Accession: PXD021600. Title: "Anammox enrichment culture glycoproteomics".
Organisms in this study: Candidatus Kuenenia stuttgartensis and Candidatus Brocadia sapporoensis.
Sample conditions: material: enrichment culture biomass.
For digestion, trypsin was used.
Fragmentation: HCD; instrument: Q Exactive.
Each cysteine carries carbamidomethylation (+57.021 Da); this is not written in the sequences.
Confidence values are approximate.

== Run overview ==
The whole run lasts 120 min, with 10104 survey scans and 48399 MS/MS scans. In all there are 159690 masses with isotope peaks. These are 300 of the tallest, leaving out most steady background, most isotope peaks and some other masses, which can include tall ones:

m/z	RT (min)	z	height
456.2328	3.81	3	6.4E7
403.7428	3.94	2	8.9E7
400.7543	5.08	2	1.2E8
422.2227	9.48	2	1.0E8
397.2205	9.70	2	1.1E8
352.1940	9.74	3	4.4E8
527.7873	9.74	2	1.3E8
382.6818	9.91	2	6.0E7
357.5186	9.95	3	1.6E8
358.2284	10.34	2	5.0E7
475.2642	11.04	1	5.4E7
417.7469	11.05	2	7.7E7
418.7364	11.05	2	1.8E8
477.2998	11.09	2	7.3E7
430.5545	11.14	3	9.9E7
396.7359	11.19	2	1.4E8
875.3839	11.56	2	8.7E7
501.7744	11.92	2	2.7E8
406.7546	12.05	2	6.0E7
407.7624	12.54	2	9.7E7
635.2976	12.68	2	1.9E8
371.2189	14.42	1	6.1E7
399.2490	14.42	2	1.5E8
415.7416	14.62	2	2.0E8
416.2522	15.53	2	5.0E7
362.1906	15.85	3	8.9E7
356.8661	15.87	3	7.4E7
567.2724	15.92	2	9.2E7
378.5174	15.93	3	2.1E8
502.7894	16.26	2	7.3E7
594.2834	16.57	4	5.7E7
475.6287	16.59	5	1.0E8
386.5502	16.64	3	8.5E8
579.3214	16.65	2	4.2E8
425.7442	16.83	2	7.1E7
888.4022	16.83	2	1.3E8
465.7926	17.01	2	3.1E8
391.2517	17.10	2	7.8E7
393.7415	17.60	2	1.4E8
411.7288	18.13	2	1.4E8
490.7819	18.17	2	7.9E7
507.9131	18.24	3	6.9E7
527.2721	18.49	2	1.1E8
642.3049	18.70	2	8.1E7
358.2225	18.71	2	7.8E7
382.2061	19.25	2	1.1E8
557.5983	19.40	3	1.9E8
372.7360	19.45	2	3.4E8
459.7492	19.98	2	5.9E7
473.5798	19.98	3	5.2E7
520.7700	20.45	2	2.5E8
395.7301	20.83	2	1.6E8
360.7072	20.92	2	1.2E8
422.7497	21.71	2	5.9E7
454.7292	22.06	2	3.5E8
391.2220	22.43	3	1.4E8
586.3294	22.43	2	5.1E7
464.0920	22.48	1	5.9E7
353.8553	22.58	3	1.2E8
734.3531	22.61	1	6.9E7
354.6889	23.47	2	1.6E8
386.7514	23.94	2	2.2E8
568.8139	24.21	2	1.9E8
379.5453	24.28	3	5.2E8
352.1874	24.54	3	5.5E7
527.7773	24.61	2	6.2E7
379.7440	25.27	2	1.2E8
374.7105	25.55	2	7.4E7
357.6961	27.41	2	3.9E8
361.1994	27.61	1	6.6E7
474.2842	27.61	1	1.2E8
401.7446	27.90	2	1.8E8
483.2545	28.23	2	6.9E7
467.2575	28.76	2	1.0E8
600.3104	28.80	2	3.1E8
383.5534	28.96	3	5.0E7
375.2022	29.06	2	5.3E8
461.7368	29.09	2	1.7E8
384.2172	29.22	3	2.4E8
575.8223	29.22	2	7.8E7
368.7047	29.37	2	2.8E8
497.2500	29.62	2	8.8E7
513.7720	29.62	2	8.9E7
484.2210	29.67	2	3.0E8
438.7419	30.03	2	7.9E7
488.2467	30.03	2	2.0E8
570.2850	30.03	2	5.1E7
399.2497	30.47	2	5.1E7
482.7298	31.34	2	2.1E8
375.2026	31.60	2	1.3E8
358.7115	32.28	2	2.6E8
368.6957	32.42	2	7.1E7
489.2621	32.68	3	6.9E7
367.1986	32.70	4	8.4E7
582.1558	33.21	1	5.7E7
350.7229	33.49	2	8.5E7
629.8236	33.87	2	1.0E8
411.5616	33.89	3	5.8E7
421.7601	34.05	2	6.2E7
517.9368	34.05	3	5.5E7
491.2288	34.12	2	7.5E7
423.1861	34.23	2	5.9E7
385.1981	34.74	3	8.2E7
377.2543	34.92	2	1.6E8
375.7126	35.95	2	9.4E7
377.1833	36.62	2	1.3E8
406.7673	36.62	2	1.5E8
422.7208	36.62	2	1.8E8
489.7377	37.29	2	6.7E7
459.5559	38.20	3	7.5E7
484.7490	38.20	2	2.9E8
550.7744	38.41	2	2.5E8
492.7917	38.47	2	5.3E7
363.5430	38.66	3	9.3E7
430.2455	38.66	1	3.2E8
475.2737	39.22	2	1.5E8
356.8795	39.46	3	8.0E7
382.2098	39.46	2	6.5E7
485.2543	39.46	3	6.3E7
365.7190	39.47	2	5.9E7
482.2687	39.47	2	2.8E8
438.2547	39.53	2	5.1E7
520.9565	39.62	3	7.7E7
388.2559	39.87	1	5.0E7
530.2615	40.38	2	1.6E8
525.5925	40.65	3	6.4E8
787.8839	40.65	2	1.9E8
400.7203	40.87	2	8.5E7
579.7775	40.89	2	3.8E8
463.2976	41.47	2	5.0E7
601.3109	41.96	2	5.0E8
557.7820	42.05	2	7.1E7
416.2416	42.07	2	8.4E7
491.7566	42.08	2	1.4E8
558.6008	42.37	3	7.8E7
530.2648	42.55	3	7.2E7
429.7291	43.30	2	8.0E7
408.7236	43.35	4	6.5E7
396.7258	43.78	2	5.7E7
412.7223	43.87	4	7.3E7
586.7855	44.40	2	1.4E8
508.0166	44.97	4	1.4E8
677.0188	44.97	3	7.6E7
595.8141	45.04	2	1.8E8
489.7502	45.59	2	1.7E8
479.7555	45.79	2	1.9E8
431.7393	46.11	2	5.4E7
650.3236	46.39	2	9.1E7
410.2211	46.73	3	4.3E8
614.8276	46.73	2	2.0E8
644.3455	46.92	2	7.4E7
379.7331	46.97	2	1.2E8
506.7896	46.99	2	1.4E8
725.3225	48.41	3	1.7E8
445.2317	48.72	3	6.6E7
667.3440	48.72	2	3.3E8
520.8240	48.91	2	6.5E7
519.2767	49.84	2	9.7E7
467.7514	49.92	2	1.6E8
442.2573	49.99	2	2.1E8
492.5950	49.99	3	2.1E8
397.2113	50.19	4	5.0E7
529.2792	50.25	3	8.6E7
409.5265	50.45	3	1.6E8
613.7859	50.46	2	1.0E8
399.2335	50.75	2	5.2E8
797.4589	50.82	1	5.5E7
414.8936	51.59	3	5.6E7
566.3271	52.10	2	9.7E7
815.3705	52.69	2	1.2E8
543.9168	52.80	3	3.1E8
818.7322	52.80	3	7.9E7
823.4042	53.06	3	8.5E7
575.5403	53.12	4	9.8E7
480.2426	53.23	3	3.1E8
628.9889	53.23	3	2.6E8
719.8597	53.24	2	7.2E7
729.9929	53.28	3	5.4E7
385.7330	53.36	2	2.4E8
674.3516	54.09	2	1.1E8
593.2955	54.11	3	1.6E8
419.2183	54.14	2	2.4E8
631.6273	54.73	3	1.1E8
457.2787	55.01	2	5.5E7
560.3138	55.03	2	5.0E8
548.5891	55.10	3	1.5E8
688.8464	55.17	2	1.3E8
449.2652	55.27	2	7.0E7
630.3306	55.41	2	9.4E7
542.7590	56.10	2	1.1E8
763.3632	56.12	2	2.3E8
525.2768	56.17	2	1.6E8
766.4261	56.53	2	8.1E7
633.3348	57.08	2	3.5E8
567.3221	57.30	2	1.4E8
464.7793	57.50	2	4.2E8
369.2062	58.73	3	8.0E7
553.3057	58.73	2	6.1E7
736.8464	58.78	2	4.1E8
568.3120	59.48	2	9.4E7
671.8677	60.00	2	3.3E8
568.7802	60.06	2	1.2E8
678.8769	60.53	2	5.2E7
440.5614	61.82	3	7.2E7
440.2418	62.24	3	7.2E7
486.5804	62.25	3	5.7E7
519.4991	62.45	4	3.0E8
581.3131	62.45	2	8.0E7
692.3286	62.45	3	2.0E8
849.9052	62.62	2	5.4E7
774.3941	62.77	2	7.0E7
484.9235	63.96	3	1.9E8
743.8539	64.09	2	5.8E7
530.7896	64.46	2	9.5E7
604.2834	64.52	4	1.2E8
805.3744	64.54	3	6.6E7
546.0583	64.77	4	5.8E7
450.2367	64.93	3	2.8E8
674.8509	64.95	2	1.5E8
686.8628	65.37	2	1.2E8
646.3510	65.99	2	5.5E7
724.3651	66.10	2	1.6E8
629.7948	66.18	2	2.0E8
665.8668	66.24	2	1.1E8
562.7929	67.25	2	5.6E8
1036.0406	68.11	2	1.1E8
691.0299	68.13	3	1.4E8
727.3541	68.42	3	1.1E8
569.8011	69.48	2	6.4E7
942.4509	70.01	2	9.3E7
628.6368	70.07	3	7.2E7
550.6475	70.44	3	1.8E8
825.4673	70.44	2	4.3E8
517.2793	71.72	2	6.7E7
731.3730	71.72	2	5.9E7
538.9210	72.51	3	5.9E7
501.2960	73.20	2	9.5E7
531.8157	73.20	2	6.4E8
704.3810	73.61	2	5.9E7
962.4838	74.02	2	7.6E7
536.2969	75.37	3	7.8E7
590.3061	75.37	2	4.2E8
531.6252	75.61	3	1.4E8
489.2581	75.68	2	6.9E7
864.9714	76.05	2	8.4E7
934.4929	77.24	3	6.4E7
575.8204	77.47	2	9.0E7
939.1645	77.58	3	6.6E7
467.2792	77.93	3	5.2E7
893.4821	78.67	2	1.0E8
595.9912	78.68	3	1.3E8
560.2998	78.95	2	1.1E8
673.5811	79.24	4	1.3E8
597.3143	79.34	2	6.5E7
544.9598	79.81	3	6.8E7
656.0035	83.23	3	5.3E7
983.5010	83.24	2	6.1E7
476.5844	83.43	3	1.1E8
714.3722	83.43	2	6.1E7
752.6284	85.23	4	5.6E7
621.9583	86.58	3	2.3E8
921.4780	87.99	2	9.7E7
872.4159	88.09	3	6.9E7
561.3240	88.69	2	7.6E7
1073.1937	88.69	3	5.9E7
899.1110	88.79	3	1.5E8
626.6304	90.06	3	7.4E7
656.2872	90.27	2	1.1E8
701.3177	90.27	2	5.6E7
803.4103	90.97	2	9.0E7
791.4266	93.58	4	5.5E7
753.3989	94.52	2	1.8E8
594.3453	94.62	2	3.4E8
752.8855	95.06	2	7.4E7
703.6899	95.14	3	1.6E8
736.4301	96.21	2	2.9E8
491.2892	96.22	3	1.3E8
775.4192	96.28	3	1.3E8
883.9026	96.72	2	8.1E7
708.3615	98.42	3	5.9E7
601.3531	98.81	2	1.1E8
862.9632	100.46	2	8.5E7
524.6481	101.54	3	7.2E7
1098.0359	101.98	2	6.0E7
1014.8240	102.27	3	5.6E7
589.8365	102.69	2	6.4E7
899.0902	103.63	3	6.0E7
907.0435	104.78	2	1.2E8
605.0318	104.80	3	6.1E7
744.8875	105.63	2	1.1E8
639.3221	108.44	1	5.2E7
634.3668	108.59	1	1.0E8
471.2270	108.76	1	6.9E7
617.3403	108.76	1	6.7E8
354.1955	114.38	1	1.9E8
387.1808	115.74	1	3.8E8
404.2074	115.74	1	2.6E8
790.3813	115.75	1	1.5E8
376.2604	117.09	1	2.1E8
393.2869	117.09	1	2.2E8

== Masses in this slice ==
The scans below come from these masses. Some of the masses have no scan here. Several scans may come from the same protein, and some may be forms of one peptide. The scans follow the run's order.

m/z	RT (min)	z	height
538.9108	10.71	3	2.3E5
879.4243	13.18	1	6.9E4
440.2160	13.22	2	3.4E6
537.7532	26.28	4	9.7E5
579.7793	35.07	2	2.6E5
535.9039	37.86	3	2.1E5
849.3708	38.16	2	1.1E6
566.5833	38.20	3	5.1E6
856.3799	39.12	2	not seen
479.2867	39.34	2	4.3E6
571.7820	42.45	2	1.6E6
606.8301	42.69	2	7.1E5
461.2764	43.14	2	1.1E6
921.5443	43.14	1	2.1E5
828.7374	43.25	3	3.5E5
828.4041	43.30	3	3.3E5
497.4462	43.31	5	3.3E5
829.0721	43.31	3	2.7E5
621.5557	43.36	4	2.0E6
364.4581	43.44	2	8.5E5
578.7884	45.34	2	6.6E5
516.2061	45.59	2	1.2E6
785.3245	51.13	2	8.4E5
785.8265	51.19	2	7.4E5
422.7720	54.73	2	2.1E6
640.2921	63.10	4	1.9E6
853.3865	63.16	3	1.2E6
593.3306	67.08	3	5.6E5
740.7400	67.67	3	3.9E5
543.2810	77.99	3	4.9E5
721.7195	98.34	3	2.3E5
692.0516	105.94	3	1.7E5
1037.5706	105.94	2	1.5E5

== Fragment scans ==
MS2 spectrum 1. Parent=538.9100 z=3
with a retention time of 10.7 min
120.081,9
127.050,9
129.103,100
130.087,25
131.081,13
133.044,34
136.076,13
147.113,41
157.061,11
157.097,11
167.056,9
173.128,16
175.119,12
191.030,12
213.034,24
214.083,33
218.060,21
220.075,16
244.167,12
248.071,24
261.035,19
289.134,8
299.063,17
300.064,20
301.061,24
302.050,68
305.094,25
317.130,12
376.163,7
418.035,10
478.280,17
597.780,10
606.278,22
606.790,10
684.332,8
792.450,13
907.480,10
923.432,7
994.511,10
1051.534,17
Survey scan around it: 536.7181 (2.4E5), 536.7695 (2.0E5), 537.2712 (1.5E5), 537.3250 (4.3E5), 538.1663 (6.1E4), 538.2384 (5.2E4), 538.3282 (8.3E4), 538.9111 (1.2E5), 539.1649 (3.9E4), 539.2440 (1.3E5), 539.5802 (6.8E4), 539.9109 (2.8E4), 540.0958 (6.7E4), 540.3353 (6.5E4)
Peak assignments: 147.113 [y1]; 478.280 [y4]; 792.450 [y7]; 907.480 [y8]; 994.511 [y9]; 1051.534 [y10]; 684.332 [y13²⁺]; 248.071 [b2]; 305.094 [b3]; 129.103 [y1-H2O]; 130.087 [y1-NH3]; 220.075 [a2]; 317.130 [internal CGV]; 133.044 [C(cam) immonium]
Match: SCGVCGSDASRPPHK
Confidence: 99%
Competing matches: none
Protein: Copper-transporting P-type ATPase (actP, Q1Q2X0, Kuenenia stuttgartiensis)

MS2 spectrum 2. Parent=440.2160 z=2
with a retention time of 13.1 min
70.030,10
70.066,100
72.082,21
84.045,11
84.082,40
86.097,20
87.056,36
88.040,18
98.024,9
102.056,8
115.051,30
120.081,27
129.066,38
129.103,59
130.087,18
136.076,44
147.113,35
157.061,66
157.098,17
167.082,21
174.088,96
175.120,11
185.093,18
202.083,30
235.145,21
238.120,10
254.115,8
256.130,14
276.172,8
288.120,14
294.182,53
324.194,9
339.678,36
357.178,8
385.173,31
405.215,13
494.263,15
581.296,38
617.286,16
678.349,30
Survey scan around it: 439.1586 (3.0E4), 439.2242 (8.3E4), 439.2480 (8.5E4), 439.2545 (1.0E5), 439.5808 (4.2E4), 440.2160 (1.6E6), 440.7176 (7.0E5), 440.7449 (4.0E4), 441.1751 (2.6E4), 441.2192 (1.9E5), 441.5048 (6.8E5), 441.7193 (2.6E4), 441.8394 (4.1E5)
Peak assignments: 147.113 [y1]; 294.182 [y2]; 494.263 [y4]; 581.296 [y5]; 678.349 [y6]; 339.678 [y6²⁺]; 202.083 [b2]; 129.103 [y1-H2O]; 130.087 [y1-NH3]; 276.172 [y2-H2O]; 405.215 [y3-H2O]; 87.056 [a1]; 174.088 [a2]; 157.098 [internal SP-CO]; 167.082 [internal SP-H2O]; 185.093 [internal SP]; 238.120 [internal PSA-H2O]; 256.130 [internal PSA]; 288.120 [internal SAE]; 385.173 [internal PSAE]; 70.066 [P immonium]; 84.045 [E-H2O immonium]; 84.082 [K-NH3 immonium]; 102.056 [E immonium]; 120.081 [F immonium]
Match: NSPSAEFK
Confidence: 99%
Competing matches: none
Protein: Copper-transporting P-type ATPase (actP, Q1Q2X0, Kuenenia stuttgartiensis)

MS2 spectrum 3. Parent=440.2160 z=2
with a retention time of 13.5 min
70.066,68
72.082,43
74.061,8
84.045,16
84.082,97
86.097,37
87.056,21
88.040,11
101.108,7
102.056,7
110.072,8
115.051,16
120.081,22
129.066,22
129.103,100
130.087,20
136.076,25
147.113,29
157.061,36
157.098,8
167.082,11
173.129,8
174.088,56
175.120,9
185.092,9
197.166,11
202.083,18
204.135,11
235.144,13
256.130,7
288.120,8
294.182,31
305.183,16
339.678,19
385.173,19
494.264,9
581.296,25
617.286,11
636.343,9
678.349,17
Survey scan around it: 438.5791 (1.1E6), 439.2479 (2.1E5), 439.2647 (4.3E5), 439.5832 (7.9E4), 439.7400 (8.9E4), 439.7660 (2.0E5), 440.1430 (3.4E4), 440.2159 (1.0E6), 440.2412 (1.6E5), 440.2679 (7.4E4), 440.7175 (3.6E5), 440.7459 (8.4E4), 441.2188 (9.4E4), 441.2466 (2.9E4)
Same precursor as scan 2 and at about the same time. The peaks in common include scan 2's b2, y1, y2, y4, y5, y6 and y6²⁺.
Peak assignments: 147.113 [y1]; 294.182 [y2]; 494.264 [y4]; 581.296 [y5]; 678.349 [y6]; 339.678 [y6²⁺]; 202.083 [b2]; 129.103 [y1-H2O]; 130.087 [y1-NH3]; 87.056 [a1]; 174.088 [a2]; 256.130 [internal PSA]; 288.120 [internal SAE]; 385.173 [internal PSAE]; 70.066 [P immonium]; 84.045 [E-H2O immonium]; 84.082 [K-NH3 immonium]; 101.108 [K immonium]; 102.056 [E immonium]; 120.081 [F immonium]
Match: NSPSAEFK
Confidence: 99%
Competing matches: none
Protein: Copper-transporting P-type ATPase (actP, Q1Q2X0, Kuenenia stuttgartiensis)

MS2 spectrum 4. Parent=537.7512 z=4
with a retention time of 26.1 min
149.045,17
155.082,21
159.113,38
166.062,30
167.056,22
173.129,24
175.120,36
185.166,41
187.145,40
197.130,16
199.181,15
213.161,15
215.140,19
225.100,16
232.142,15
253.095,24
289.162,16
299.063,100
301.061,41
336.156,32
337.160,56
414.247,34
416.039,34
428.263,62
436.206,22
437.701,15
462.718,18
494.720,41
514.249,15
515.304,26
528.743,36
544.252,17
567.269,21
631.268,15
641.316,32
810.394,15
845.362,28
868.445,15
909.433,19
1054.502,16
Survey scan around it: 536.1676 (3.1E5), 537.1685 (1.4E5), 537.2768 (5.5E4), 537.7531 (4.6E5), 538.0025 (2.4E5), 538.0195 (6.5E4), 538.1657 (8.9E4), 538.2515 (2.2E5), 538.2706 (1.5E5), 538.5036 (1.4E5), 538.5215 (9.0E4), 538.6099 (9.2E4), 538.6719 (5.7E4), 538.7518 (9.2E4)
Peak assignments: none made
Match: not identified

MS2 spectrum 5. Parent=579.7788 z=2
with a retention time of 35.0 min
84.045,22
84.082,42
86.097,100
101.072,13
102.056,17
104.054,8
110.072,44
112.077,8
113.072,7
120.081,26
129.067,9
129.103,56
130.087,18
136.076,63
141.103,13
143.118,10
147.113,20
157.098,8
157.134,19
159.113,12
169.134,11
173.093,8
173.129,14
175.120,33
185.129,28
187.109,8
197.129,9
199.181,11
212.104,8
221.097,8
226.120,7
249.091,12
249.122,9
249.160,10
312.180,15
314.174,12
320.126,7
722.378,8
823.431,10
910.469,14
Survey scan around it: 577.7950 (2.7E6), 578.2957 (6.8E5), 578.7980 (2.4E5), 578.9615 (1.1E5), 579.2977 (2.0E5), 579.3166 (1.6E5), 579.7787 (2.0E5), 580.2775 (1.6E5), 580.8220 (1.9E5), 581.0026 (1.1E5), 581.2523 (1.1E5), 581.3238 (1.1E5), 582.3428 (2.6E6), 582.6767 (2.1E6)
Peak assignments: 175.120 [y1]; 722.378 [y6]; 823.431 [y7]; 910.469 [y8]; 249.091 [b2]; 221.097 [a2]; 84.045 [E-H2O immonium]; 86.097 [L/I immonium]; 102.056 [E immonium]; 104.054 [M immonium]; 120.081 [F immonium]
Match: M(+15.99)TSTGTIFER
Confidence: 90%
Competing matches: none
Protein: Putative membrane protein (KsCSTR_20430, Q1Q2T0, Kuenenia stuttgartiensis)

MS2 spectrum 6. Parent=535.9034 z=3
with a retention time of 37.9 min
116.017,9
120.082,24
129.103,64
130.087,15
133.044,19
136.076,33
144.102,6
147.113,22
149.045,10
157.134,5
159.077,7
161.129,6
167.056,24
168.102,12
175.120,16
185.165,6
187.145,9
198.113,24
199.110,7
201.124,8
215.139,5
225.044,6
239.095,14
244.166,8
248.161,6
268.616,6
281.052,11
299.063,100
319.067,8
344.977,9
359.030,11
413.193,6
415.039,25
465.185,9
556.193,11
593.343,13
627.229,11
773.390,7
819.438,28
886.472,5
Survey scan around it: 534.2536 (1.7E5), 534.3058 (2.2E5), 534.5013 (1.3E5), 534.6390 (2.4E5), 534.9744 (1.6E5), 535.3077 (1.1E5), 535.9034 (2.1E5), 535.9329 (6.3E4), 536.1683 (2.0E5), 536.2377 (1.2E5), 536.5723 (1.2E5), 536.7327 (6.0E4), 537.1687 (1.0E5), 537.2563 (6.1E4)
Peak assignments: 175.120 [y1]; 593.343 [y5]; 819.438 [y7]; 556.193 [b6]; 627.229 [b7]; 120.082 [F immonium]; 133.044 [C(cam) immonium]
Match: HGGSGCACPESAFLR
Confidence: 90%
Competing matches: none
Protein: Carbon monoxide dehydrogenase accessory protein CooC (cooC, A0A2C9CE12, Kuenenia stuttgartiensis)

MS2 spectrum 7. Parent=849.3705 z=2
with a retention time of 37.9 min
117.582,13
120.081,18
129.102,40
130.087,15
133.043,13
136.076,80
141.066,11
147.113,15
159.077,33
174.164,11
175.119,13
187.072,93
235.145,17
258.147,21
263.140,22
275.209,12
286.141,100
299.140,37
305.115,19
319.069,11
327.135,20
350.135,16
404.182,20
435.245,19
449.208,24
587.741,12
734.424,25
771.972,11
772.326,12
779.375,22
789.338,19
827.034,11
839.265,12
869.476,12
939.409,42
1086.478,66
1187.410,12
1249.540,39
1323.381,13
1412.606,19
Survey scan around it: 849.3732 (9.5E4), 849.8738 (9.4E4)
Peak assignments: 147.113 [y1]; 275.209 [y2]; 435.245 [y3]; 779.375 [y6]; 939.409 [y7]; 1086.478 [y8]; 1249.540 [y9]; 1412.606 [y10]; 187.072 [b2]; 286.141 [b3]; 449.208 [b4]; 129.102 [y1-H2O]; 130.087 [y1-NH3]; 159.077 [a2]; 258.147 [a3]; 235.145 [internal VY-CO]; 263.140 [internal VY]; 299.140 [internal YY-CO]; 327.135 [internal YY]; 120.081 [F immonium]; 133.043 [C(cam) immonium]; 136.076 [Y immonium]
Match: GEVYYFCSEQCKK
Confidence: 99%
Competing matches: none
Protein: Copper-transporting P-type ATPase (actP, Q1Q2X0, Kuenenia stuttgartiensis)

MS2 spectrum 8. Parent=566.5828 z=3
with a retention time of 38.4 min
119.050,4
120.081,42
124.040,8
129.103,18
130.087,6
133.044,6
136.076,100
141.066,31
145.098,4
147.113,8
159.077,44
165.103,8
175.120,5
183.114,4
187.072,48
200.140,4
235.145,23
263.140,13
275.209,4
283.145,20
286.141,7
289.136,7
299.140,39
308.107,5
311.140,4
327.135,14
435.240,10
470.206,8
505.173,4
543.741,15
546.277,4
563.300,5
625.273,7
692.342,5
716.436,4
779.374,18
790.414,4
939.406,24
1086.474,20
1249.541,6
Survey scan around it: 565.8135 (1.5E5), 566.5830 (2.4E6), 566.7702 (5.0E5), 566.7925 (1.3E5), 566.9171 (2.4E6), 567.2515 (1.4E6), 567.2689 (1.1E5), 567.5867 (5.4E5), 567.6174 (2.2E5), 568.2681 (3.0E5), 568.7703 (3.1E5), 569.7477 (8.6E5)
Same neutral mass as scan 7, at another charge and at about the same time. The peaks in common include scan 7's b3, y1, y2, y3, y6, y7, y8 and y9.
Peak assignments: 147.113 [y1]; 275.209 [y2]; 435.240 [y3]; 563.300 [y4]; 692.342 [y5]; 779.374 [y6]; 939.406 [y7]; 470.206 [y7²⁺]; 1086.474 [y8]; 543.741 [y8²⁺]; 1249.541 [y9]; 625.273 [y9²⁺]; 187.072 [b2]; 286.141 [b3]; 129.103 [y1-H2O]; 130.087 [y1-NH3]; 546.277 [y4-NH3]; 159.077 [a2]; 235.145 [internal VY-CO]; 263.140 [internal VY]; 283.145 [internal YF-CO]; 289.136 [internal CK]; 299.140 [internal YY-CO]; 308.107 [internal FC]; 311.140 [internal YF]; 327.135 [internal YY]; 505.173 [internal CSEQ]; 120.081 [F immonium]; 133.044 [C(cam) immonium]; 136.076 [Y immonium]
Match: GEVYYFCSEQCKK
Confidence: 99%
Competing matches: none
Protein: Copper-transporting P-type ATPase (actP, Q1Q2X0, Kuenenia stuttgartiensis)

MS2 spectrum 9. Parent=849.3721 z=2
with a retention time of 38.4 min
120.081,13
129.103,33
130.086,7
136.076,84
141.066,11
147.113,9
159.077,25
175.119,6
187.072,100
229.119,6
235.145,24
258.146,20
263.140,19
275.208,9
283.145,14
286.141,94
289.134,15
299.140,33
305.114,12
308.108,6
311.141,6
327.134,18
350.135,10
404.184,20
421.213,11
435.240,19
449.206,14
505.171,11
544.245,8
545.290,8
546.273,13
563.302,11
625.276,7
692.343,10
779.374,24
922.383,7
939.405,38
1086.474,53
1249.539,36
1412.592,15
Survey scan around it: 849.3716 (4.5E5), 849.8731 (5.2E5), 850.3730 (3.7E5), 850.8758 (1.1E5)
The same neutral mass as scan 8, in a different charge state and at about the same time. The peaks in common include that scan's y3, y4, y5, y6, y7, y8, y9 and y9²⁺.
Peak assignments: 147.113 [y1]; 275.208 [y2]; 435.240 [y3]; 563.302 [y4]; 692.343 [y5]; 779.374 [y6]; 939.405 [y7]; 1086.474 [y8]; 1249.539 [y9]; 625.276 [y9²⁺]; 1412.592 [y10]; 187.072 [b2]; 286.141 [b3]; 449.206 [b4]; 129.103 [y1-H2O]; 130.086 [y1-NH3]; 545.290 [y4-H2O]; 546.273 [y4-NH3]; 922.383 [y7-NH3]; 159.077 [a2]; 258.146 [a3]; 421.213 [a4]; 229.119 [internal EV]; 235.145 [internal VY-CO]; 263.140 [internal VY]; 283.145 [internal YF-CO]; 289.134 [internal CK]; 299.140 [internal YY-CO]; 308.108 [internal FC]; 311.141 [internal YF]; 327.134 [internal YY]; 505.171 [internal CSEQ]; 120.081 [F immonium]; 136.076 [Y immonium]
Match: GEVYYFCSEQCKK
Confidence: 99%
Competing matches: none
Protein: Copper-transporting P-type ATPase (actP, Q1Q2X0, Kuenenia stuttgartiensis)

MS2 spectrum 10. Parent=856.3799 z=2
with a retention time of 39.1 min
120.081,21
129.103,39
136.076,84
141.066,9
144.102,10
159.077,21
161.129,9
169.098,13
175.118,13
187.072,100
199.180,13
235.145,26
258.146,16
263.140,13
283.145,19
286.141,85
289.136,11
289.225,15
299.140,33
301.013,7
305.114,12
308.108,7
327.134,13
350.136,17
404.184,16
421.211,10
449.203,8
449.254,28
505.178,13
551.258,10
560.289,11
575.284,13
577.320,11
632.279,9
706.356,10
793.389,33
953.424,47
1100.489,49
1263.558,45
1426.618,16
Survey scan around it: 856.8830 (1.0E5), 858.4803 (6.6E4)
Compared with scan 9, this peptide measures about 14.02 Da heavier. Recurring here: scan 9's b2, b3 and b4. Shifted by that mass: scan 9's y2 to 289.225, y3 to 449.254, y4 to 577.320, y5 to 706.356, y6 to 793.389.
Peak assignments: 289.225 [y2]; 449.254 [y3]; 577.320 [y4]; 706.356 [y5]; 793.389 [y6]; 953.424 [y7]; 1100.489 [y8]; 1263.558 [y9]; 632.279 [y9²⁺]; 1426.618 [y10]; 187.072 [b2]; 286.141 [b3]; 449.203 [b4]; 129.103 [y1-H2O]; 560.289 [y4-NH3]; 159.077 [a2]; 258.146 [a3]; 421.211 [a4]; 235.145 [internal VY-CO]; 263.140 [internal VY]; 299.140 [internal YY-CO]; 308.108 [internal FC]; 327.134 [internal YY]; 120.081 [F immonium]; 136.076 [Y immonium]
Match: GEVYYFCSEQCK(+14.02)K
Confidence: 60%
Competing matches: GEVYYFCSEQCKK(+14.02), 30%
Too few site-determining ions to place the modification firmly.
Protein: Copper-transporting P-type ATPase (actP, Q1Q2X0, Kuenenia stuttgartiensis)

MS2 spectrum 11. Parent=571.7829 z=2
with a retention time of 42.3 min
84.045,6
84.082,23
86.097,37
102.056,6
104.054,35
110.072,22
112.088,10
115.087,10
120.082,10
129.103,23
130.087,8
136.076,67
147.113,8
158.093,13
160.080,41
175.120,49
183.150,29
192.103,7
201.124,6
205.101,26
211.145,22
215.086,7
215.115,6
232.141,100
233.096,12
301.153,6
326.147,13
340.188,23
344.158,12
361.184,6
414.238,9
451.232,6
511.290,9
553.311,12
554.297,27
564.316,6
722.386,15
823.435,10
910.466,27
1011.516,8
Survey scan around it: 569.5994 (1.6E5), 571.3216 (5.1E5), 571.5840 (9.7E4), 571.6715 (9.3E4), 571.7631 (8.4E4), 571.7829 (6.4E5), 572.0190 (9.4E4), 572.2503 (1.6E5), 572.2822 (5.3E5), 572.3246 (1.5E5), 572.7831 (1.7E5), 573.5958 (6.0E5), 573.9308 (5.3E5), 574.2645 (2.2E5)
Compared with scan 5, this peptide measures about 15.99 Da lighter. Shared peaks include scan 5's y1, y6, y7 and y8. Moved by the same mass: scan 5's b2 to 233.096.
Peak assignments: 175.120 [y1]; 451.232 [y3]; 564.316 [y4]; 722.386 [y6]; 823.435 [y7]; 910.466 [y8]; 1011.516 [y9]; 233.096 [b2]; 158.093 [y1-NH3]; 215.086 [b2-H2O]; 205.101 [a2]; 84.045 [E-H2O immonium]; 86.097 [L/I immonium]; 102.056 [E immonium]; 104.054 [M immonium]; 112.088 [R-NH3 immonium]; 120.082 [F immonium]
Match: MTSTGTIFER
Confidence: 99%
Competing matches: none
Protein: Putative membrane protein (KsCSTR_20430, Q1Q2T0, Kuenenia stuttgartiensis)

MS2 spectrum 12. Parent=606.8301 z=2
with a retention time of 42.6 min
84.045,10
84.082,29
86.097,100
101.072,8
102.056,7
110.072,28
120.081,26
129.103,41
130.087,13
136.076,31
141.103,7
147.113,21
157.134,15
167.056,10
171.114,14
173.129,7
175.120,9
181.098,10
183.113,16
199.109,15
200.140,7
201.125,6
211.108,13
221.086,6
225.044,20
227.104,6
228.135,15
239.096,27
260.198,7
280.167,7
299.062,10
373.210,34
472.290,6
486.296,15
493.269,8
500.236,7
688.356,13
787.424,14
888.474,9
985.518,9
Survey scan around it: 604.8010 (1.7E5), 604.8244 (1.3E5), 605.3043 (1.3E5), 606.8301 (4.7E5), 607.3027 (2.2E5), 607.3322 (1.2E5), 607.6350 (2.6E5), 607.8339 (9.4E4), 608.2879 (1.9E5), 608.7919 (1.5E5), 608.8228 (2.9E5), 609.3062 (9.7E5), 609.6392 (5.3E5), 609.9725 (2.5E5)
Peak assignments: 147.113 [y1]; 373.210 [y3]; 486.296 [y4]; 688.356 [y6]; 787.424 [y7]; 888.474 [y8]; 985.518 [y9]; 493.269 [y9²⁺]; 228.135 [b2]; 129.103 [y1-H2O]; 130.087 [y1-NH3]; 211.108 [b2-NH3]; 200.140 [a2]; 171.114 [internal PT-CO]; 173.129 [internal TV-CO]; 181.098 [internal PT-H2O]; 183.113 [internal TV-H2O]; 199.109 [internal PT]; 201.125 [internal TV]; 227.104 [internal PE]; 500.236 [internal PTVSD]; 84.045 [E-H2O immonium]; 84.082 [K-NH3 immonium]; 86.097 [L/I immonium]; 102.056 [E immonium]
Match: LNPTVSDLPEK
Confidence: 99%
Competing matches: none
Protein: Carbon monoxide dehydrogenase accessory protein CooC (cooC, A0A2C9CE12, Kuenenia stuttgartiensis)

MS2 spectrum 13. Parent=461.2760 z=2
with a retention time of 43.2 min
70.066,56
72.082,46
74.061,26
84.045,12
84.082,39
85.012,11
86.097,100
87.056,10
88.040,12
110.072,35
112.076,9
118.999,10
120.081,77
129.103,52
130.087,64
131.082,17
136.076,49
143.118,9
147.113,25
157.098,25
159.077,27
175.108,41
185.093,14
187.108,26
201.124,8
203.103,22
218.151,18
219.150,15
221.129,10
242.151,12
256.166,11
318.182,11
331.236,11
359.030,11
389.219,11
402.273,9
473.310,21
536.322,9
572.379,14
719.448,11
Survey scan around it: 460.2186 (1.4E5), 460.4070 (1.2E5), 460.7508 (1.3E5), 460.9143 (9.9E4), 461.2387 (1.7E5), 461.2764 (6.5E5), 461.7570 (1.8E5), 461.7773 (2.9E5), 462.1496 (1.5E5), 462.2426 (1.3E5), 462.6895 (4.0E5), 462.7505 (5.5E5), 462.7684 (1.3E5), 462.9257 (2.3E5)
Peak assignments: 147.113 [y1]; 218.151 [y2]; 331.236 [y3]; 402.273 [y4]; 473.310 [y5]; 572.379 [y6]; 719.448 [y7]; 203.103 [b2]; 129.103 [y1-H2O]; 130.087 [y1-NH3]; 201.124 [y2-NH3]; 185.093 [b2-H2O]; 74.061 [a1]; 175.108 [a2]; 242.151 [internal VAA]; 256.166 [internal AAL]; 318.182 [internal FVA]; 389.219 [internal FVAA]; 72.082 [V immonium]; 84.082 [K-NH3 immonium]; 86.097 [L/I immonium]; 120.081 [F immonium]
Match: TTFVAALAK
Confidence: 99%
Competing matches: none
Protein: Carbon monoxide dehydrogenase accessory protein CooC (cooC, A0A2C9CE12, Kuenenia stuttgartiensis)

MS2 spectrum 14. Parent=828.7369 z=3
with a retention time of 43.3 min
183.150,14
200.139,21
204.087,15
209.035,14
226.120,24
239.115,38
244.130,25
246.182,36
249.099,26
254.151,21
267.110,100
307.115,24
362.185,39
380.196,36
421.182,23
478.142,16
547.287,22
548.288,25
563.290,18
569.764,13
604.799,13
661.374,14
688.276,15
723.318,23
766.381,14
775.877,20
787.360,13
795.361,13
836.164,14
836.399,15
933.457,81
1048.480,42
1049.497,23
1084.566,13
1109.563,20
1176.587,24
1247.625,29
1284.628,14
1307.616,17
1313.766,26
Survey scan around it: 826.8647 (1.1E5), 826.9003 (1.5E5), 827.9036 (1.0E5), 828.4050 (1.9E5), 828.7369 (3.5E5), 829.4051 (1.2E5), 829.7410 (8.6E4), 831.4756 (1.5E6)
Peak assignments: 246.182 [y2]; 563.290 [y5]; 723.318 [y6]; 836.399 [y7]; 933.457 [y8]; 1048.480 [y9]; 1176.587 [y10]; 1247.625 [y11]; 267.110 [b2]; 380.196 [b3]; 766.381 [b6]; 1307.616 [b12]; 775.877 [b14²⁺]; 249.099 [b2-H2O]; 362.185 [b3-H2O]; 239.115 [a2]; 200.139 [internal AK]; 244.130 [internal KD]; 478.142 [internal CGME]
Match: HEIKEEGQEGVAKDPICGMEVK as its M+1 isotope
Confidence: 98%
Competing matches: none
Protein: Copper-transporting P-type ATPase (actP, Q1Q2X0, Kuenenia stuttgartiensis)

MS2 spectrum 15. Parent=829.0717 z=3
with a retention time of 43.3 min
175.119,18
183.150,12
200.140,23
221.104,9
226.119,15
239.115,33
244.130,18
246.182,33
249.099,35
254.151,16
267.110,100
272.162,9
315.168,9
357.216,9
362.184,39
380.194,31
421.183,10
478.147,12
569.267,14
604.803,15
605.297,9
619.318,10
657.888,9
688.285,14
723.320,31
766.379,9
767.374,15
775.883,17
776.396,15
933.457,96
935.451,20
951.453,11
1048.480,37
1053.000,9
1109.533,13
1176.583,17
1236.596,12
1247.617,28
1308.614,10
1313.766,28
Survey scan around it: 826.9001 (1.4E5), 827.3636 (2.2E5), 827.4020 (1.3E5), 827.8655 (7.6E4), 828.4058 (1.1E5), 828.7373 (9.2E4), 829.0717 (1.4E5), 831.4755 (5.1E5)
Peak assignments: 246.182 [y2]; 723.320 [y6]; 933.457 [y8]; 1048.480 [y9]; 1176.583 [y10]; 1247.617 [y11]; 267.110 [b2]; 380.194 [b3]; 766.379 [b6]; 951.453 [b8]; 569.267 [b10²⁺]; 1236.596 [b11]; 775.883 [b14²⁺]; 357.216 [y3-H2O]; 249.099 [b2-H2O]; 362.184 [b3-H2O]; 619.318 [b5-H2O]; 767.374 [b14-NH3²⁺]; 239.115 [a2]; 200.140 [internal AK]; 244.130 [internal KD]; 315.168 [internal AKD]; 478.147 [internal CGME]; 688.285 [internal PICGME]
Match: HEIKEEGQEGVAKDPICGMEVK as its M+2 isotope
Confidence: 99%
Competing matches: none
Protein: Copper-transporting P-type ATPase (actP, Q1Q2X0, Kuenenia stuttgartiensis)

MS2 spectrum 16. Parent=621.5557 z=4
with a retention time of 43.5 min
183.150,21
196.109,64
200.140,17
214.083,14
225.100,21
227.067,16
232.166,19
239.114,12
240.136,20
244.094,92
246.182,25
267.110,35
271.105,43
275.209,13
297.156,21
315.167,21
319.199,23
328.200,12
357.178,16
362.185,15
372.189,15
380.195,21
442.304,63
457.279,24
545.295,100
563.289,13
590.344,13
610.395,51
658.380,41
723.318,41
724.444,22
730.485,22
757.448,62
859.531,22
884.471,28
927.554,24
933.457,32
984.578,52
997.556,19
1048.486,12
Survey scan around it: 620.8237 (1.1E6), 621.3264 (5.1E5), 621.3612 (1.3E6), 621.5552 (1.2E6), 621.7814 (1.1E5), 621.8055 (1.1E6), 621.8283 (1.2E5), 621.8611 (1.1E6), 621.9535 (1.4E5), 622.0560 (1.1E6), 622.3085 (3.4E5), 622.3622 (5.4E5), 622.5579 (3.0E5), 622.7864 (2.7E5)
Peak assignments: 246.182 [y2]; 563.289 [y5]; 723.318 [y6]; 933.457 [y8]; 1048.486 [y9]; 267.110 [b2]; 380.195 [b3]; 362.185 [b3-H2O]; 239.114 [a2]
Match: HEIKEEGQEGVAKDPICGMEVK
Confidence: 90%
Competing matches: none
Protein: Copper-transporting P-type ATPase (actP, Q1Q2X0, Kuenenia stuttgartiensis)

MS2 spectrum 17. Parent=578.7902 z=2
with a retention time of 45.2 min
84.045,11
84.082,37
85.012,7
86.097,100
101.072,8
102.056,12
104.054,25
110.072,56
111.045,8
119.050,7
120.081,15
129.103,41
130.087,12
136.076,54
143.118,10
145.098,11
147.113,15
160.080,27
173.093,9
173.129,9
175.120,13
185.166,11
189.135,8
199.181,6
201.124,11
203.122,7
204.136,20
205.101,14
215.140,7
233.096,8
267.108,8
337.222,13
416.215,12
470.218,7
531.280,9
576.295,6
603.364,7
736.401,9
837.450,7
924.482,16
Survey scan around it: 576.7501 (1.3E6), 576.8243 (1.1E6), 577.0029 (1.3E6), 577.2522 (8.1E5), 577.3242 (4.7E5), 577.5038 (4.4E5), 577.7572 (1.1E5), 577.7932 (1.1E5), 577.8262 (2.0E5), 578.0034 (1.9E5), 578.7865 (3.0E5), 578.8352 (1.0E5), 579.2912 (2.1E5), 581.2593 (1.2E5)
Peak assignments: 175.120 [y1]; 736.401 [y6]; 837.450 [y7]; 924.482 [y8]; 233.096 [b2]; 205.101 [a2]; 86.097 [L/I immonium]; 104.054 [M immonium]; 120.081 [F immonium]
Match: MTSTGTIFE(+14.02)R
Confidence: 35%
Competing matches: none
Protein: Putative membrane protein (KsCSTR_20430, Q1Q2T0, Kuenenia stuttgartiensis), if the peptide is right

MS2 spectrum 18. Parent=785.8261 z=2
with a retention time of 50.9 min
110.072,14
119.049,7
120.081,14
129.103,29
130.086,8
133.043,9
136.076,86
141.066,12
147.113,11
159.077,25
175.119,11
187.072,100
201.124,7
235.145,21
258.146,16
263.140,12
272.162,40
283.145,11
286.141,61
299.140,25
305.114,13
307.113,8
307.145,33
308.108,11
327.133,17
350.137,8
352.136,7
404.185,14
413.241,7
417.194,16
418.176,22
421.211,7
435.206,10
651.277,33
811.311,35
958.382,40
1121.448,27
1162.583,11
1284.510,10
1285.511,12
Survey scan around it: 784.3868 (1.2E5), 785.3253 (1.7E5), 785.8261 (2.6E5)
Peak assignments: 147.113 [y1]; 307.145 [y2]; 435.206 [y3]; 651.277 [y5]; 811.311 [y6]; 958.382 [y7]; 1121.448 [y8]; 1284.510 [y9]; 187.072 [b2]; 286.141 [b3]; 129.103 [y1-H2O]; 130.086 [y1-NH3]; 417.194 [y3-H2O]; 418.176 [y3-NH3]; 159.077 [a2]; 258.146 [a3]; 235.145 [internal VY-CO]; 263.140 [internal VY]; 299.140 [internal YY-CO]; 308.108 [internal FC]; 327.133 [internal YY]; 120.081 [F immonium]; 133.043 [C(cam) immonium]; 136.076 [Y immonium]; 1285.511 [y9 iso1]
Match: GEVYYFCSEQCK as its M+1 isotope
Confidence: 99%
Competing matches: none
Protein: Copper-transporting P-type ATPase (actP, Q1Q2X0, Kuenenia stuttgartiensis)

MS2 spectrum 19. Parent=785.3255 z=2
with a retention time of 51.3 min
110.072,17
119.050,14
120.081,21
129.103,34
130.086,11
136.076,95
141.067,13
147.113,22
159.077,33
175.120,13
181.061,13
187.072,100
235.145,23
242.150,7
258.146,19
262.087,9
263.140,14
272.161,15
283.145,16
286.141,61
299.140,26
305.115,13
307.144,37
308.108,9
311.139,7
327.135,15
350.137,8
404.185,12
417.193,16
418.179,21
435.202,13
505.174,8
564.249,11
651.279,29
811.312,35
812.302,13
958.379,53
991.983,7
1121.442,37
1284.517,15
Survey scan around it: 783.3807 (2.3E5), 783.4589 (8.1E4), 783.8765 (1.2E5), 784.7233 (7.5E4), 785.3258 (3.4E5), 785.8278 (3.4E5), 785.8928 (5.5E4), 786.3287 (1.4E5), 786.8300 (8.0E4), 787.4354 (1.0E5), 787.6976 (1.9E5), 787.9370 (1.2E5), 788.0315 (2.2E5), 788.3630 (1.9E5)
Relative to scan 7, this peptide measures about 128.09 Da lighter. The peaks in common include scan 7's b2, b3 and y1. Moved by the same mass: scan 7's y6 to 651.279 (y5 here), y7 to 811.312 (y6 here), y8 to 958.379 (y7 here), y9 to 1121.442 (y8 here), y10 to 1284.517 (y9 here).
Peak assignments: 147.113 [y1]; 307.144 [y2]; 435.202 [y3]; 564.249 [y4]; 651.279 [y5]; 811.312 [y6]; 958.379 [y7]; 1121.442 [y8]; 1284.517 [y9]; 187.072 [b2]; 286.141 [b3]; 129.103 [y1-H2O]; 130.086 [y1-NH3]; 417.193 [y3-H2O]; 418.179 [y3-NH3]; 159.077 [a2]; 258.146 [a3]; 235.145 [internal VY-CO]; 263.140 [internal VY]; 283.145 [internal YF-CO]; 299.140 [internal YY-CO]; 308.108 [internal FC]; 311.139 [internal YF]; 327.135 [internal YY]; 505.174 [internal CSEQ]; 120.081 [F immonium]; 136.076 [Y immonium]
Match: GEVYYFCSEQCK
Confidence: 99%
Competing matches: none
Protein: Copper-transporting P-type ATPase (actP, Q1Q2X0, Kuenenia stuttgartiensis)

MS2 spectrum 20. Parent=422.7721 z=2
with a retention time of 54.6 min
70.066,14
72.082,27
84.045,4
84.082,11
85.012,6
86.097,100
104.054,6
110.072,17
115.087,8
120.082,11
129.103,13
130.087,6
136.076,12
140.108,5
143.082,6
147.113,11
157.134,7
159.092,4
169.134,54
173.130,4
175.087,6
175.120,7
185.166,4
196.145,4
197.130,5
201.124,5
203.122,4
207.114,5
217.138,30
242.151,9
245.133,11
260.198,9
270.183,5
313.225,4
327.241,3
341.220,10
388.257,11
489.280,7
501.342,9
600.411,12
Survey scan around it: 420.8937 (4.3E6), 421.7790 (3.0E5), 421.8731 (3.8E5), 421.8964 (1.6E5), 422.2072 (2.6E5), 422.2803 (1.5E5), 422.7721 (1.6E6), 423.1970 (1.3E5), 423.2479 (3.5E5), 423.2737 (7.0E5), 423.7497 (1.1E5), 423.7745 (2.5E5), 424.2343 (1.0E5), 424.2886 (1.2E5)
Peak assignments: 147.113 [y1]; 260.198 [y2]; 388.257 [y4]; 501.342 [y5]; 600.411 [y6]; 245.133 [b2]; 129.103 [y1-H2O]; 130.087 [y1-NH3]; 313.225 [y3-H2O]; 217.138 [a2]; 242.151 [internal LGA]; 270.183 [internal VLG]; 341.220 [internal VLGA]; 72.082 [V immonium]; 84.082 [K-NH3 immonium]; 86.097 [L/I immonium]; 104.054 [M immonium]
Match: LMVLGAIK
Confidence: 99%
Competing matches: none
Protein: Carbon monoxide dehydrogenase accessory protein CooC (cooC, A0A2C9CE12, Kuenenia stuttgartiensis)

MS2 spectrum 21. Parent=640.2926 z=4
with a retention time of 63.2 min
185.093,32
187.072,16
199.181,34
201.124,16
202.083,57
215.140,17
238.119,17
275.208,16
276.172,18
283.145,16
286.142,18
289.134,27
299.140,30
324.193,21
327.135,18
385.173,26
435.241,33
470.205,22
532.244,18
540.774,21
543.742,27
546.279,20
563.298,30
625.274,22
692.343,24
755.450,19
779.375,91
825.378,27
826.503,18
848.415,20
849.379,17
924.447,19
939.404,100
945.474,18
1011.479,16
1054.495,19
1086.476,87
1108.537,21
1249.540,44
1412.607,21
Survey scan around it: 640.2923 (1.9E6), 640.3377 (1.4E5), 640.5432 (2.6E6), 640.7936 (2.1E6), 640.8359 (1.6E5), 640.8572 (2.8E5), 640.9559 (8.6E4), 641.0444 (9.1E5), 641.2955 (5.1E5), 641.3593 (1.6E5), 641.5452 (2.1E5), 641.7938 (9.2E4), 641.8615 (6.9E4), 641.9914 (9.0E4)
Against scan 9, the neutral mass is about 860.41 Da heavier. The peaks in common include that scan's y4, y5, y6, y7, y8, y9, y9²⁺ and y10.
Peak assignments: 275.208 [y2]; 435.241 [y3]; 563.298 [y4]; 692.343 [y5]; 779.375 [y6]; 939.404 [y7]; 470.205 [y7²⁺]; 1086.476 [y8]; 543.742 [y8²⁺]; 1249.540 [y9]; 625.274 [y9²⁺]; 1412.607 [y10]; 849.379 [y13²⁺]; 202.083 [b2]; 299.140 [b3]; 546.279 [y4-NH3]; 185.093 [internal SP]; 187.072 [internal GE]; 276.172 [internal FK]; 286.142 [internal GEV]; 289.134 [internal CK]; 327.135 [internal YY]; 385.173 [internal PSAE]; 532.244 [internal PSAEF]
Match: NSPSAEFKGEVYYFCSEQCKK
Confidence: 99%
Competing matches: none
Protein: Copper-transporting P-type ATPase (actP, Q1Q2X0, Kuenenia stuttgartiensis)

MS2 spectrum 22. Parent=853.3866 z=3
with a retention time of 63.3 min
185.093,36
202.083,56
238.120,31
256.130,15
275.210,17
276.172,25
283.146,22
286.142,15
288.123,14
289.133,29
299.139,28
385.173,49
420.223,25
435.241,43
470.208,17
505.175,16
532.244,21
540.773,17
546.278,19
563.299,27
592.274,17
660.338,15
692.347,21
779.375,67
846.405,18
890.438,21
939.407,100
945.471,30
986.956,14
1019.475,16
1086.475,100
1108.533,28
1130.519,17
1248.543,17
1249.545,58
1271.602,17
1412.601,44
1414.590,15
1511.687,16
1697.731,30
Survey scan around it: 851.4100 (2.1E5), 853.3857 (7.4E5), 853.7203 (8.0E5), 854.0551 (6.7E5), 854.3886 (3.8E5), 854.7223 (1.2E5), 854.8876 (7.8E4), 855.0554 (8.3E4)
The same neutral mass as scan 21, in a different charge state and at about the same time. Recurring here: scan 21's y4, y5, y6, y7, y7²⁺, y8, y9 and y10.
Peak assignments: 275.210 [y2]; 435.241 [y3]; 563.299 [y4]; 692.347 [y5]; 779.375 [y6]; 939.407 [y7]; 470.208 [y7²⁺]; 1086.475 [y8]; 1249.545 [y9]; 1412.601 [y10]; 1511.687 [y11]; 1697.731 [y13]; 986.956 [y15²⁺]; 1130.519 [y18²⁺]; 202.083 [b2]; 299.139 [b3]; 546.278 [y4-NH3]; 185.093 [internal SP]; 238.120 [internal PSA-H2O]; 256.130 [internal PSA]; 276.172 [internal FK]; 286.142 [internal GEV]; 288.123 [internal SAE]; 289.133 [internal CK]; 385.173 [internal PSAE]; 505.175 [internal CSEQ]; 532.244 [internal PSAEF]; 660.338 [internal PSAEFK]
Match: NSPSAEFKGEVYYFCSEQCKK
Confidence: 99%
Competing matches: none
Protein: Copper-transporting P-type ATPase (actP, Q1Q2X0, Kuenenia stuttgartiensis)

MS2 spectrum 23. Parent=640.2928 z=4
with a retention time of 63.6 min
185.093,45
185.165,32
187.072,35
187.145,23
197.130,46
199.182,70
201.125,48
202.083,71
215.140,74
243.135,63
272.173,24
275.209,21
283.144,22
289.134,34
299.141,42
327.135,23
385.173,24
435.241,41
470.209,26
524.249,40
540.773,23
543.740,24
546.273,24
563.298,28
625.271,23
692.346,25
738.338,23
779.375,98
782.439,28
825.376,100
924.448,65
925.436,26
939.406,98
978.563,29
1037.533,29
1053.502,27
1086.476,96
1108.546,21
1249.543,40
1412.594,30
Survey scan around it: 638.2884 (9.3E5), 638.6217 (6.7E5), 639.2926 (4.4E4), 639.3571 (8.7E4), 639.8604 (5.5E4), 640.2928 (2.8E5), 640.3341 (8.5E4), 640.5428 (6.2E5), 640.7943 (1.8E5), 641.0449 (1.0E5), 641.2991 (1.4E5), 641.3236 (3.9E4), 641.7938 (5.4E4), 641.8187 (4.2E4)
The same precursor as scan 21 and at about the same time. Recurring here: that scan's y6, y7, y7²⁺, y8, y8²⁺, y9, y9²⁺ and y10.
Peak assignments: 275.209 [y2]; 435.241 [y3]; 563.298 [y4]; 692.346 [y5]; 779.375 [y6]; 939.406 [y7]; 470.209 [y7²⁺]; 1086.476 [y8]; 543.740 [y8²⁺]; 1249.543 [y9]; 625.271 [y9²⁺]; 1412.594 [y10]; 202.083 [b2]; 299.141 [b3]; 524.249 [b10²⁺]; 546.273 [y4-NH3]; 185.093 [internal SP]; 187.072 [internal GE]; 289.134 [internal CK]; 327.135 [internal YY]; 385.173 [internal PSAE]
Match: NSPSAEFKGEVYYFCSEQCKK
Confidence: 99%
Competing matches: none
Protein: Copper-transporting P-type ATPase (actP, Q1Q2X0, Kuenenia stuttgartiensis)

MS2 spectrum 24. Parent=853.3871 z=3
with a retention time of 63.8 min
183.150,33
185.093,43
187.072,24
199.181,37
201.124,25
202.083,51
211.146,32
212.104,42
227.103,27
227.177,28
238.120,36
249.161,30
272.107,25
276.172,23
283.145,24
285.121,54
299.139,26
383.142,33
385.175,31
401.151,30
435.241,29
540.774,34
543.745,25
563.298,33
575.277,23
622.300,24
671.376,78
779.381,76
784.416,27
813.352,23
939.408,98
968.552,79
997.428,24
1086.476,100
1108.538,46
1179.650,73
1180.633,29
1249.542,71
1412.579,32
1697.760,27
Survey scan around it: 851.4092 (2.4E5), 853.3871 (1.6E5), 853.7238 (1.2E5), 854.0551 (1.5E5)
The same precursor as scan 22 and at about the same time. Shared peaks include that scan's y3, y4, y6, y7, y8, y9, y10 and y13.
Peak assignments: 435.241 [y3]; 563.298 [y4]; 779.381 [y6]; 939.408 [y7]; 1086.476 [y8]; 543.745 [y8²⁺]; 1249.542 [y9]; 1412.579 [y10]; 1697.760 [y13]; 202.083 [b2]; 299.139 [b3]; 385.175 [internal PSAE]
Match: NSPSAEFKGEVYYFCSEQCKK
Confidence: 99%
Competing matches: none
Protein: Copper-transporting P-type ATPase (actP, Q1Q2X0, Kuenenia stuttgartiensis)

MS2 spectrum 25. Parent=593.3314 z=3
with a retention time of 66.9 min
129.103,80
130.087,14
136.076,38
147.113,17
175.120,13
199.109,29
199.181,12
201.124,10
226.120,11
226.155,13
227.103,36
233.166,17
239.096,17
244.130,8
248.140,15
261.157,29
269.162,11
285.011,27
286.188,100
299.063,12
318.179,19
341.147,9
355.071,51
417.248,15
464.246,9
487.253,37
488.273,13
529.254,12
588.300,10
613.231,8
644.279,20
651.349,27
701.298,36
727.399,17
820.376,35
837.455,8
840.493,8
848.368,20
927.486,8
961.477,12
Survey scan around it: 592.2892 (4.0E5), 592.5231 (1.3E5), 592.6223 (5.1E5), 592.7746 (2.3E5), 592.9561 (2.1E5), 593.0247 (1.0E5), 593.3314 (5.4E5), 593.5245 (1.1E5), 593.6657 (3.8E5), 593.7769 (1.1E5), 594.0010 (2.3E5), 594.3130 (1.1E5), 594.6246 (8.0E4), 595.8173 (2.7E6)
Peak assignments: 147.113 [y1]; 261.157 [y2]; 318.179 [y3]; 417.248 [y4]; 651.349 [y6]; 837.455 [y8]; 727.399 [b7]; 840.493 [b8]; 129.103 [y1-H2O]; 130.087 [y1-NH3]; 244.130 [y2-NH3]; 136.076 [Y immonium]
Match: KLAEDIGLTSVYAVGNK
Confidence: 99%
Competing matches: none
Protein: Carbon monoxide dehydrogenase accessory protein CooC (cooC, A0A2C9CE12, Kuenenia stuttgartiensis)

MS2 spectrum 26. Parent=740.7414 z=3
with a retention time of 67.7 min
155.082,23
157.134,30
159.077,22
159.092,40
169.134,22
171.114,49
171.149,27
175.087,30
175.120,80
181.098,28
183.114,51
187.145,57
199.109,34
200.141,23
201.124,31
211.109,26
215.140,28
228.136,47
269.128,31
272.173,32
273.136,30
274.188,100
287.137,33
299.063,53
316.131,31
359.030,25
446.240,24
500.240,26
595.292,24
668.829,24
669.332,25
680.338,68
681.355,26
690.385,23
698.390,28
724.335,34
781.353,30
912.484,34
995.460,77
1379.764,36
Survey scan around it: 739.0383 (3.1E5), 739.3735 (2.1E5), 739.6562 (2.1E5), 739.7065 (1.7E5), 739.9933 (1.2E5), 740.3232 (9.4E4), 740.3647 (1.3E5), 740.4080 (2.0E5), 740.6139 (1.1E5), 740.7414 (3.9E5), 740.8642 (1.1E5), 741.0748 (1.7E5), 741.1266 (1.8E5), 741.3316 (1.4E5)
Peak assignments: 912.484 [y8]; 1379.764 [y12]; 690.385 [y12²⁺]; 228.136 [b2]; 211.109 [b2-NH3]; 200.141 [a2]
Match: LNPTVSDLPEKLSLEHEGIK as its M+1 isotope
Confidence: 60%
Competing matches: none
Protein: Carbon monoxide dehydrogenase accessory protein CooC (cooC, A0A2C9CE12, Kuenenia stuttgartiensis), if the peptide is right

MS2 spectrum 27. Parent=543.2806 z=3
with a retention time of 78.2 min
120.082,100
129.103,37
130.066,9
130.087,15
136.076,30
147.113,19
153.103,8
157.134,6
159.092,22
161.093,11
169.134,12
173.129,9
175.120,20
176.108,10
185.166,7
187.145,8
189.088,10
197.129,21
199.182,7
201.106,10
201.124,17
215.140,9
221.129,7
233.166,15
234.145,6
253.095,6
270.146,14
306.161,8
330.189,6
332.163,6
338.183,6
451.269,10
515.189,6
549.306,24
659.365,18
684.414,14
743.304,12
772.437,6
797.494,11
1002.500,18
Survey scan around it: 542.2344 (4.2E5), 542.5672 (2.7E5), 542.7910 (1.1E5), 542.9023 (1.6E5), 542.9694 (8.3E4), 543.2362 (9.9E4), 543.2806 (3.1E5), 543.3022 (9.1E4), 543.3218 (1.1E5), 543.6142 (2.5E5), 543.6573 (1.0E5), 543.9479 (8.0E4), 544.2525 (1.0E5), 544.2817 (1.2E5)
Peak assignments: 175.120 [y1]; 306.161 [y2]; 332.163 [y5²⁺]; 1002.500 [y8]; 233.166 [a2]; 120.082 [F immonium]
Match: FLLDHPELVEEMR
Confidence: 90%
Competing matches: none
Protein: Alpha-D-GlcNAc alpha-1,2-L-rhamnosyltransferase (KsCSTR_34990, A0A6G7GTG7, Kuenenia stuttgartiensis)

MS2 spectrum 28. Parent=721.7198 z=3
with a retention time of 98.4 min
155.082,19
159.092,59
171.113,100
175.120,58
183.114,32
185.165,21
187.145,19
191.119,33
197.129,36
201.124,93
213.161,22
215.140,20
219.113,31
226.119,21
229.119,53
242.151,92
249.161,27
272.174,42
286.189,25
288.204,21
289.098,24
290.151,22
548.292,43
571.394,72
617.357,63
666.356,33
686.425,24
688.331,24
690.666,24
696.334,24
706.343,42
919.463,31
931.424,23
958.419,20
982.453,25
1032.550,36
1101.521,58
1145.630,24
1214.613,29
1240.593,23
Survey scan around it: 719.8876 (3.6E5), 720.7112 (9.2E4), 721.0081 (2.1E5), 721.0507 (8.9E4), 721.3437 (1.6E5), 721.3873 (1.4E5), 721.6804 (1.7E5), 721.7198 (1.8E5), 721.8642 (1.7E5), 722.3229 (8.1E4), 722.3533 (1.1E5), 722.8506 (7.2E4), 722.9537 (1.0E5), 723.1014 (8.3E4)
Peak assignments: 548.292 [y4]; 919.463 [y7]; 1032.550 [y8]; 1145.630 [y9]; 171.113 [b2]; 242.151 [b3]; 290.151 [internal AAF]
Match: GIAAFAENNKLLEEICQIK as its M+2 isotope
Confidence: 85%
Competing matches: none
Protein: Carbon monoxide dehydrogenase accessory protein CooC (cooC, A0A2C9CE12, Kuenenia stuttgartiensis)

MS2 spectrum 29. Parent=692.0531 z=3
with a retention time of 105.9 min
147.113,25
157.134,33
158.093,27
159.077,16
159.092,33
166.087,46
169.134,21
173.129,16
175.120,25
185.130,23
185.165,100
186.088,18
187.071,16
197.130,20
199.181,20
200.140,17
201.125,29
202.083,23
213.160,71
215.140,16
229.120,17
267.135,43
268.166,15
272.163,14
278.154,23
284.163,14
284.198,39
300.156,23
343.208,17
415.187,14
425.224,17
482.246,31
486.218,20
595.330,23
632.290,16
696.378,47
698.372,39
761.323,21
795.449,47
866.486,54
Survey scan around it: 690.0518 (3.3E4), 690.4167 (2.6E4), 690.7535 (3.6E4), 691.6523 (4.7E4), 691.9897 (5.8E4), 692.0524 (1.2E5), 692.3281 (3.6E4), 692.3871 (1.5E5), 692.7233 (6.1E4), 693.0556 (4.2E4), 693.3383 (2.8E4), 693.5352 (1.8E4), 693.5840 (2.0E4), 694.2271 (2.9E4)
Peak assignments: 147.113 [y1]; 278.154 [y2]; 425.224 [y3]; 482.246 [y4]; 595.330 [y5]; 696.378 [y6]; 795.449 [y7]; 866.486 [y8]; 213.160 [b2]; 284.198 [b3]; 698.372 [b7]; 185.165 [a2]; 157.134 [internal IA-CO]; 159.077 [internal DA-CO]; 169.134 [internal PV-CO]; 173.129 [internal VT-CO]; 185.130 [internal IA]; 187.071 [internal DA]; 197.130 [internal PV]; 201.125 [internal VT]; 202.083 [internal SN]; 215.140 [internal TL]; 229.120 [internal ID]; 272.163 [internal AVT]; 284.163 [internal PVS]; 300.156 [internal AID]; 415.187 [internal IDAD]
Match: VIAIDADPVSNLAVTLGFMK
Confidence: 99%
Competing matches: none
Protein: Carbon monoxide dehydrogenase accessory protein CooC (cooC, A0A2C9CE12, Kuenenia stuttgartiensis)

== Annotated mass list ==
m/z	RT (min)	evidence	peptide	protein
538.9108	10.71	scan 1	SCGVCGSDASRPPHK	actP
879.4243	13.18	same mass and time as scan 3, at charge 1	NSPSAEFK	actP
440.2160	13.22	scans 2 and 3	NSPSAEFK	actP
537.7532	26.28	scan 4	unknown	-
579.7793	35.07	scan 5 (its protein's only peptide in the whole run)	M(+15.99)TSTGTIFER	Putative membrane protein (Q1Q2T0) (rests on one peptide)
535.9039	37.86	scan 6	HGGSGCACPESAFLR	cooC
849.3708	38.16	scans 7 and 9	GEVYYFCSEQCKK	actP
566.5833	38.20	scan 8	GEVYYFCSEQCKK	actP
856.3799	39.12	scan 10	GEVYYFCSEQCK(+14.02)K (site uncertain)	actP
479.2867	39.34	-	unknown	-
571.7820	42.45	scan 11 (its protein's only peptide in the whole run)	MTSTGTIFER	Putative membrane protein (Q1Q2T0) (rests on one peptide)
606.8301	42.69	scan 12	LNPTVSDLPEK	cooC
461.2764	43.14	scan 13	TTFVAALAK	cooC
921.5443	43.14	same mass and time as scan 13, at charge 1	TTFVAALAK	cooC
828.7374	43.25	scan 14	HEIKEEGQEGVAKDPICGMEVK as its M+1 isotope	actP
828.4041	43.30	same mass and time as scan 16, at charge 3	HEIKEEGQEGVAKDPICGMEVK	actP
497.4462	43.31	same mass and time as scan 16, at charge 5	HEIKEEGQEGVAKDPICGMEVK	actP
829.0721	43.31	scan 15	HEIKEEGQEGVAKDPICGMEVK as its M+2 isotope	actP
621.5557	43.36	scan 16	HEIKEEGQEGVAKDPICGMEVK	actP
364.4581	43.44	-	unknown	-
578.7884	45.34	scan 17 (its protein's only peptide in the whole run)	MTSTGTIFE(+14.02)R (only a guess)	Putative membrane protein (Q1Q2T0), if the peptide is right (rests on one peptide)
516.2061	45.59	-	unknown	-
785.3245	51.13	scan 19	GEVYYFCSEQCK	actP
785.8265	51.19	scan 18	GEVYYFCSEQCK as its M+1 isotope	actP
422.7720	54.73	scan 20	LMVLGAIK	cooC
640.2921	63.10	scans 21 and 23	NSPSAEFKGEVYYFCSEQCKK	actP
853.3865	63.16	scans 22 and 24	NSPSAEFKGEVYYFCSEQCKK	actP
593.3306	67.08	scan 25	KLAEDIGLTSVYAVGNK	cooC
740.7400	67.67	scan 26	LNPTVSDLPEKLSLEHEGIK as its M+1 isotope (uncertain)	cooC, if the peptide is right
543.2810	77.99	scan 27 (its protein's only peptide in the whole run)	FLLDHPELVEEMR	Alpha-D-GlcNAc alpha-1,2-L-rhamnosyltransferase (A0A6G7GTG7) (rests on one peptide)
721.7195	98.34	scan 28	GIAAFAENNKLLEEICQIK as its M+2 isotope	cooC
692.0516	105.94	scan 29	VIAIDADPVSNLAVTLGFMK	cooC
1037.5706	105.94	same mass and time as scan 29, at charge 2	VIAIDADPVSNLAVTLGFMK	cooC

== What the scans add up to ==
- Scans 1, 2, 3, 7, 8, 9, 10, 14, 15, 16, 18, 19, 21, 22, 23 and 24: 6 peptides of Copper-transporting P-type ATPase (actP, Q1Q2X0, Kuenenia stuttgartiensis). These scans cover residues 30-66 and 70-90 of its 98 residues.
- Scans 6, 12, 13, 20, 25, 28 and 29: 7 peptides of Carbon monoxide dehydrogenase accessory protein CooC (cooC, A0A2C9CE12, Kuenenia stuttgartiensis). These scans cover residues 14-22, 31-50, 80-90, 100-122, 177-193 and 229-247 of its 257 residues. Scan 26 may belong here too.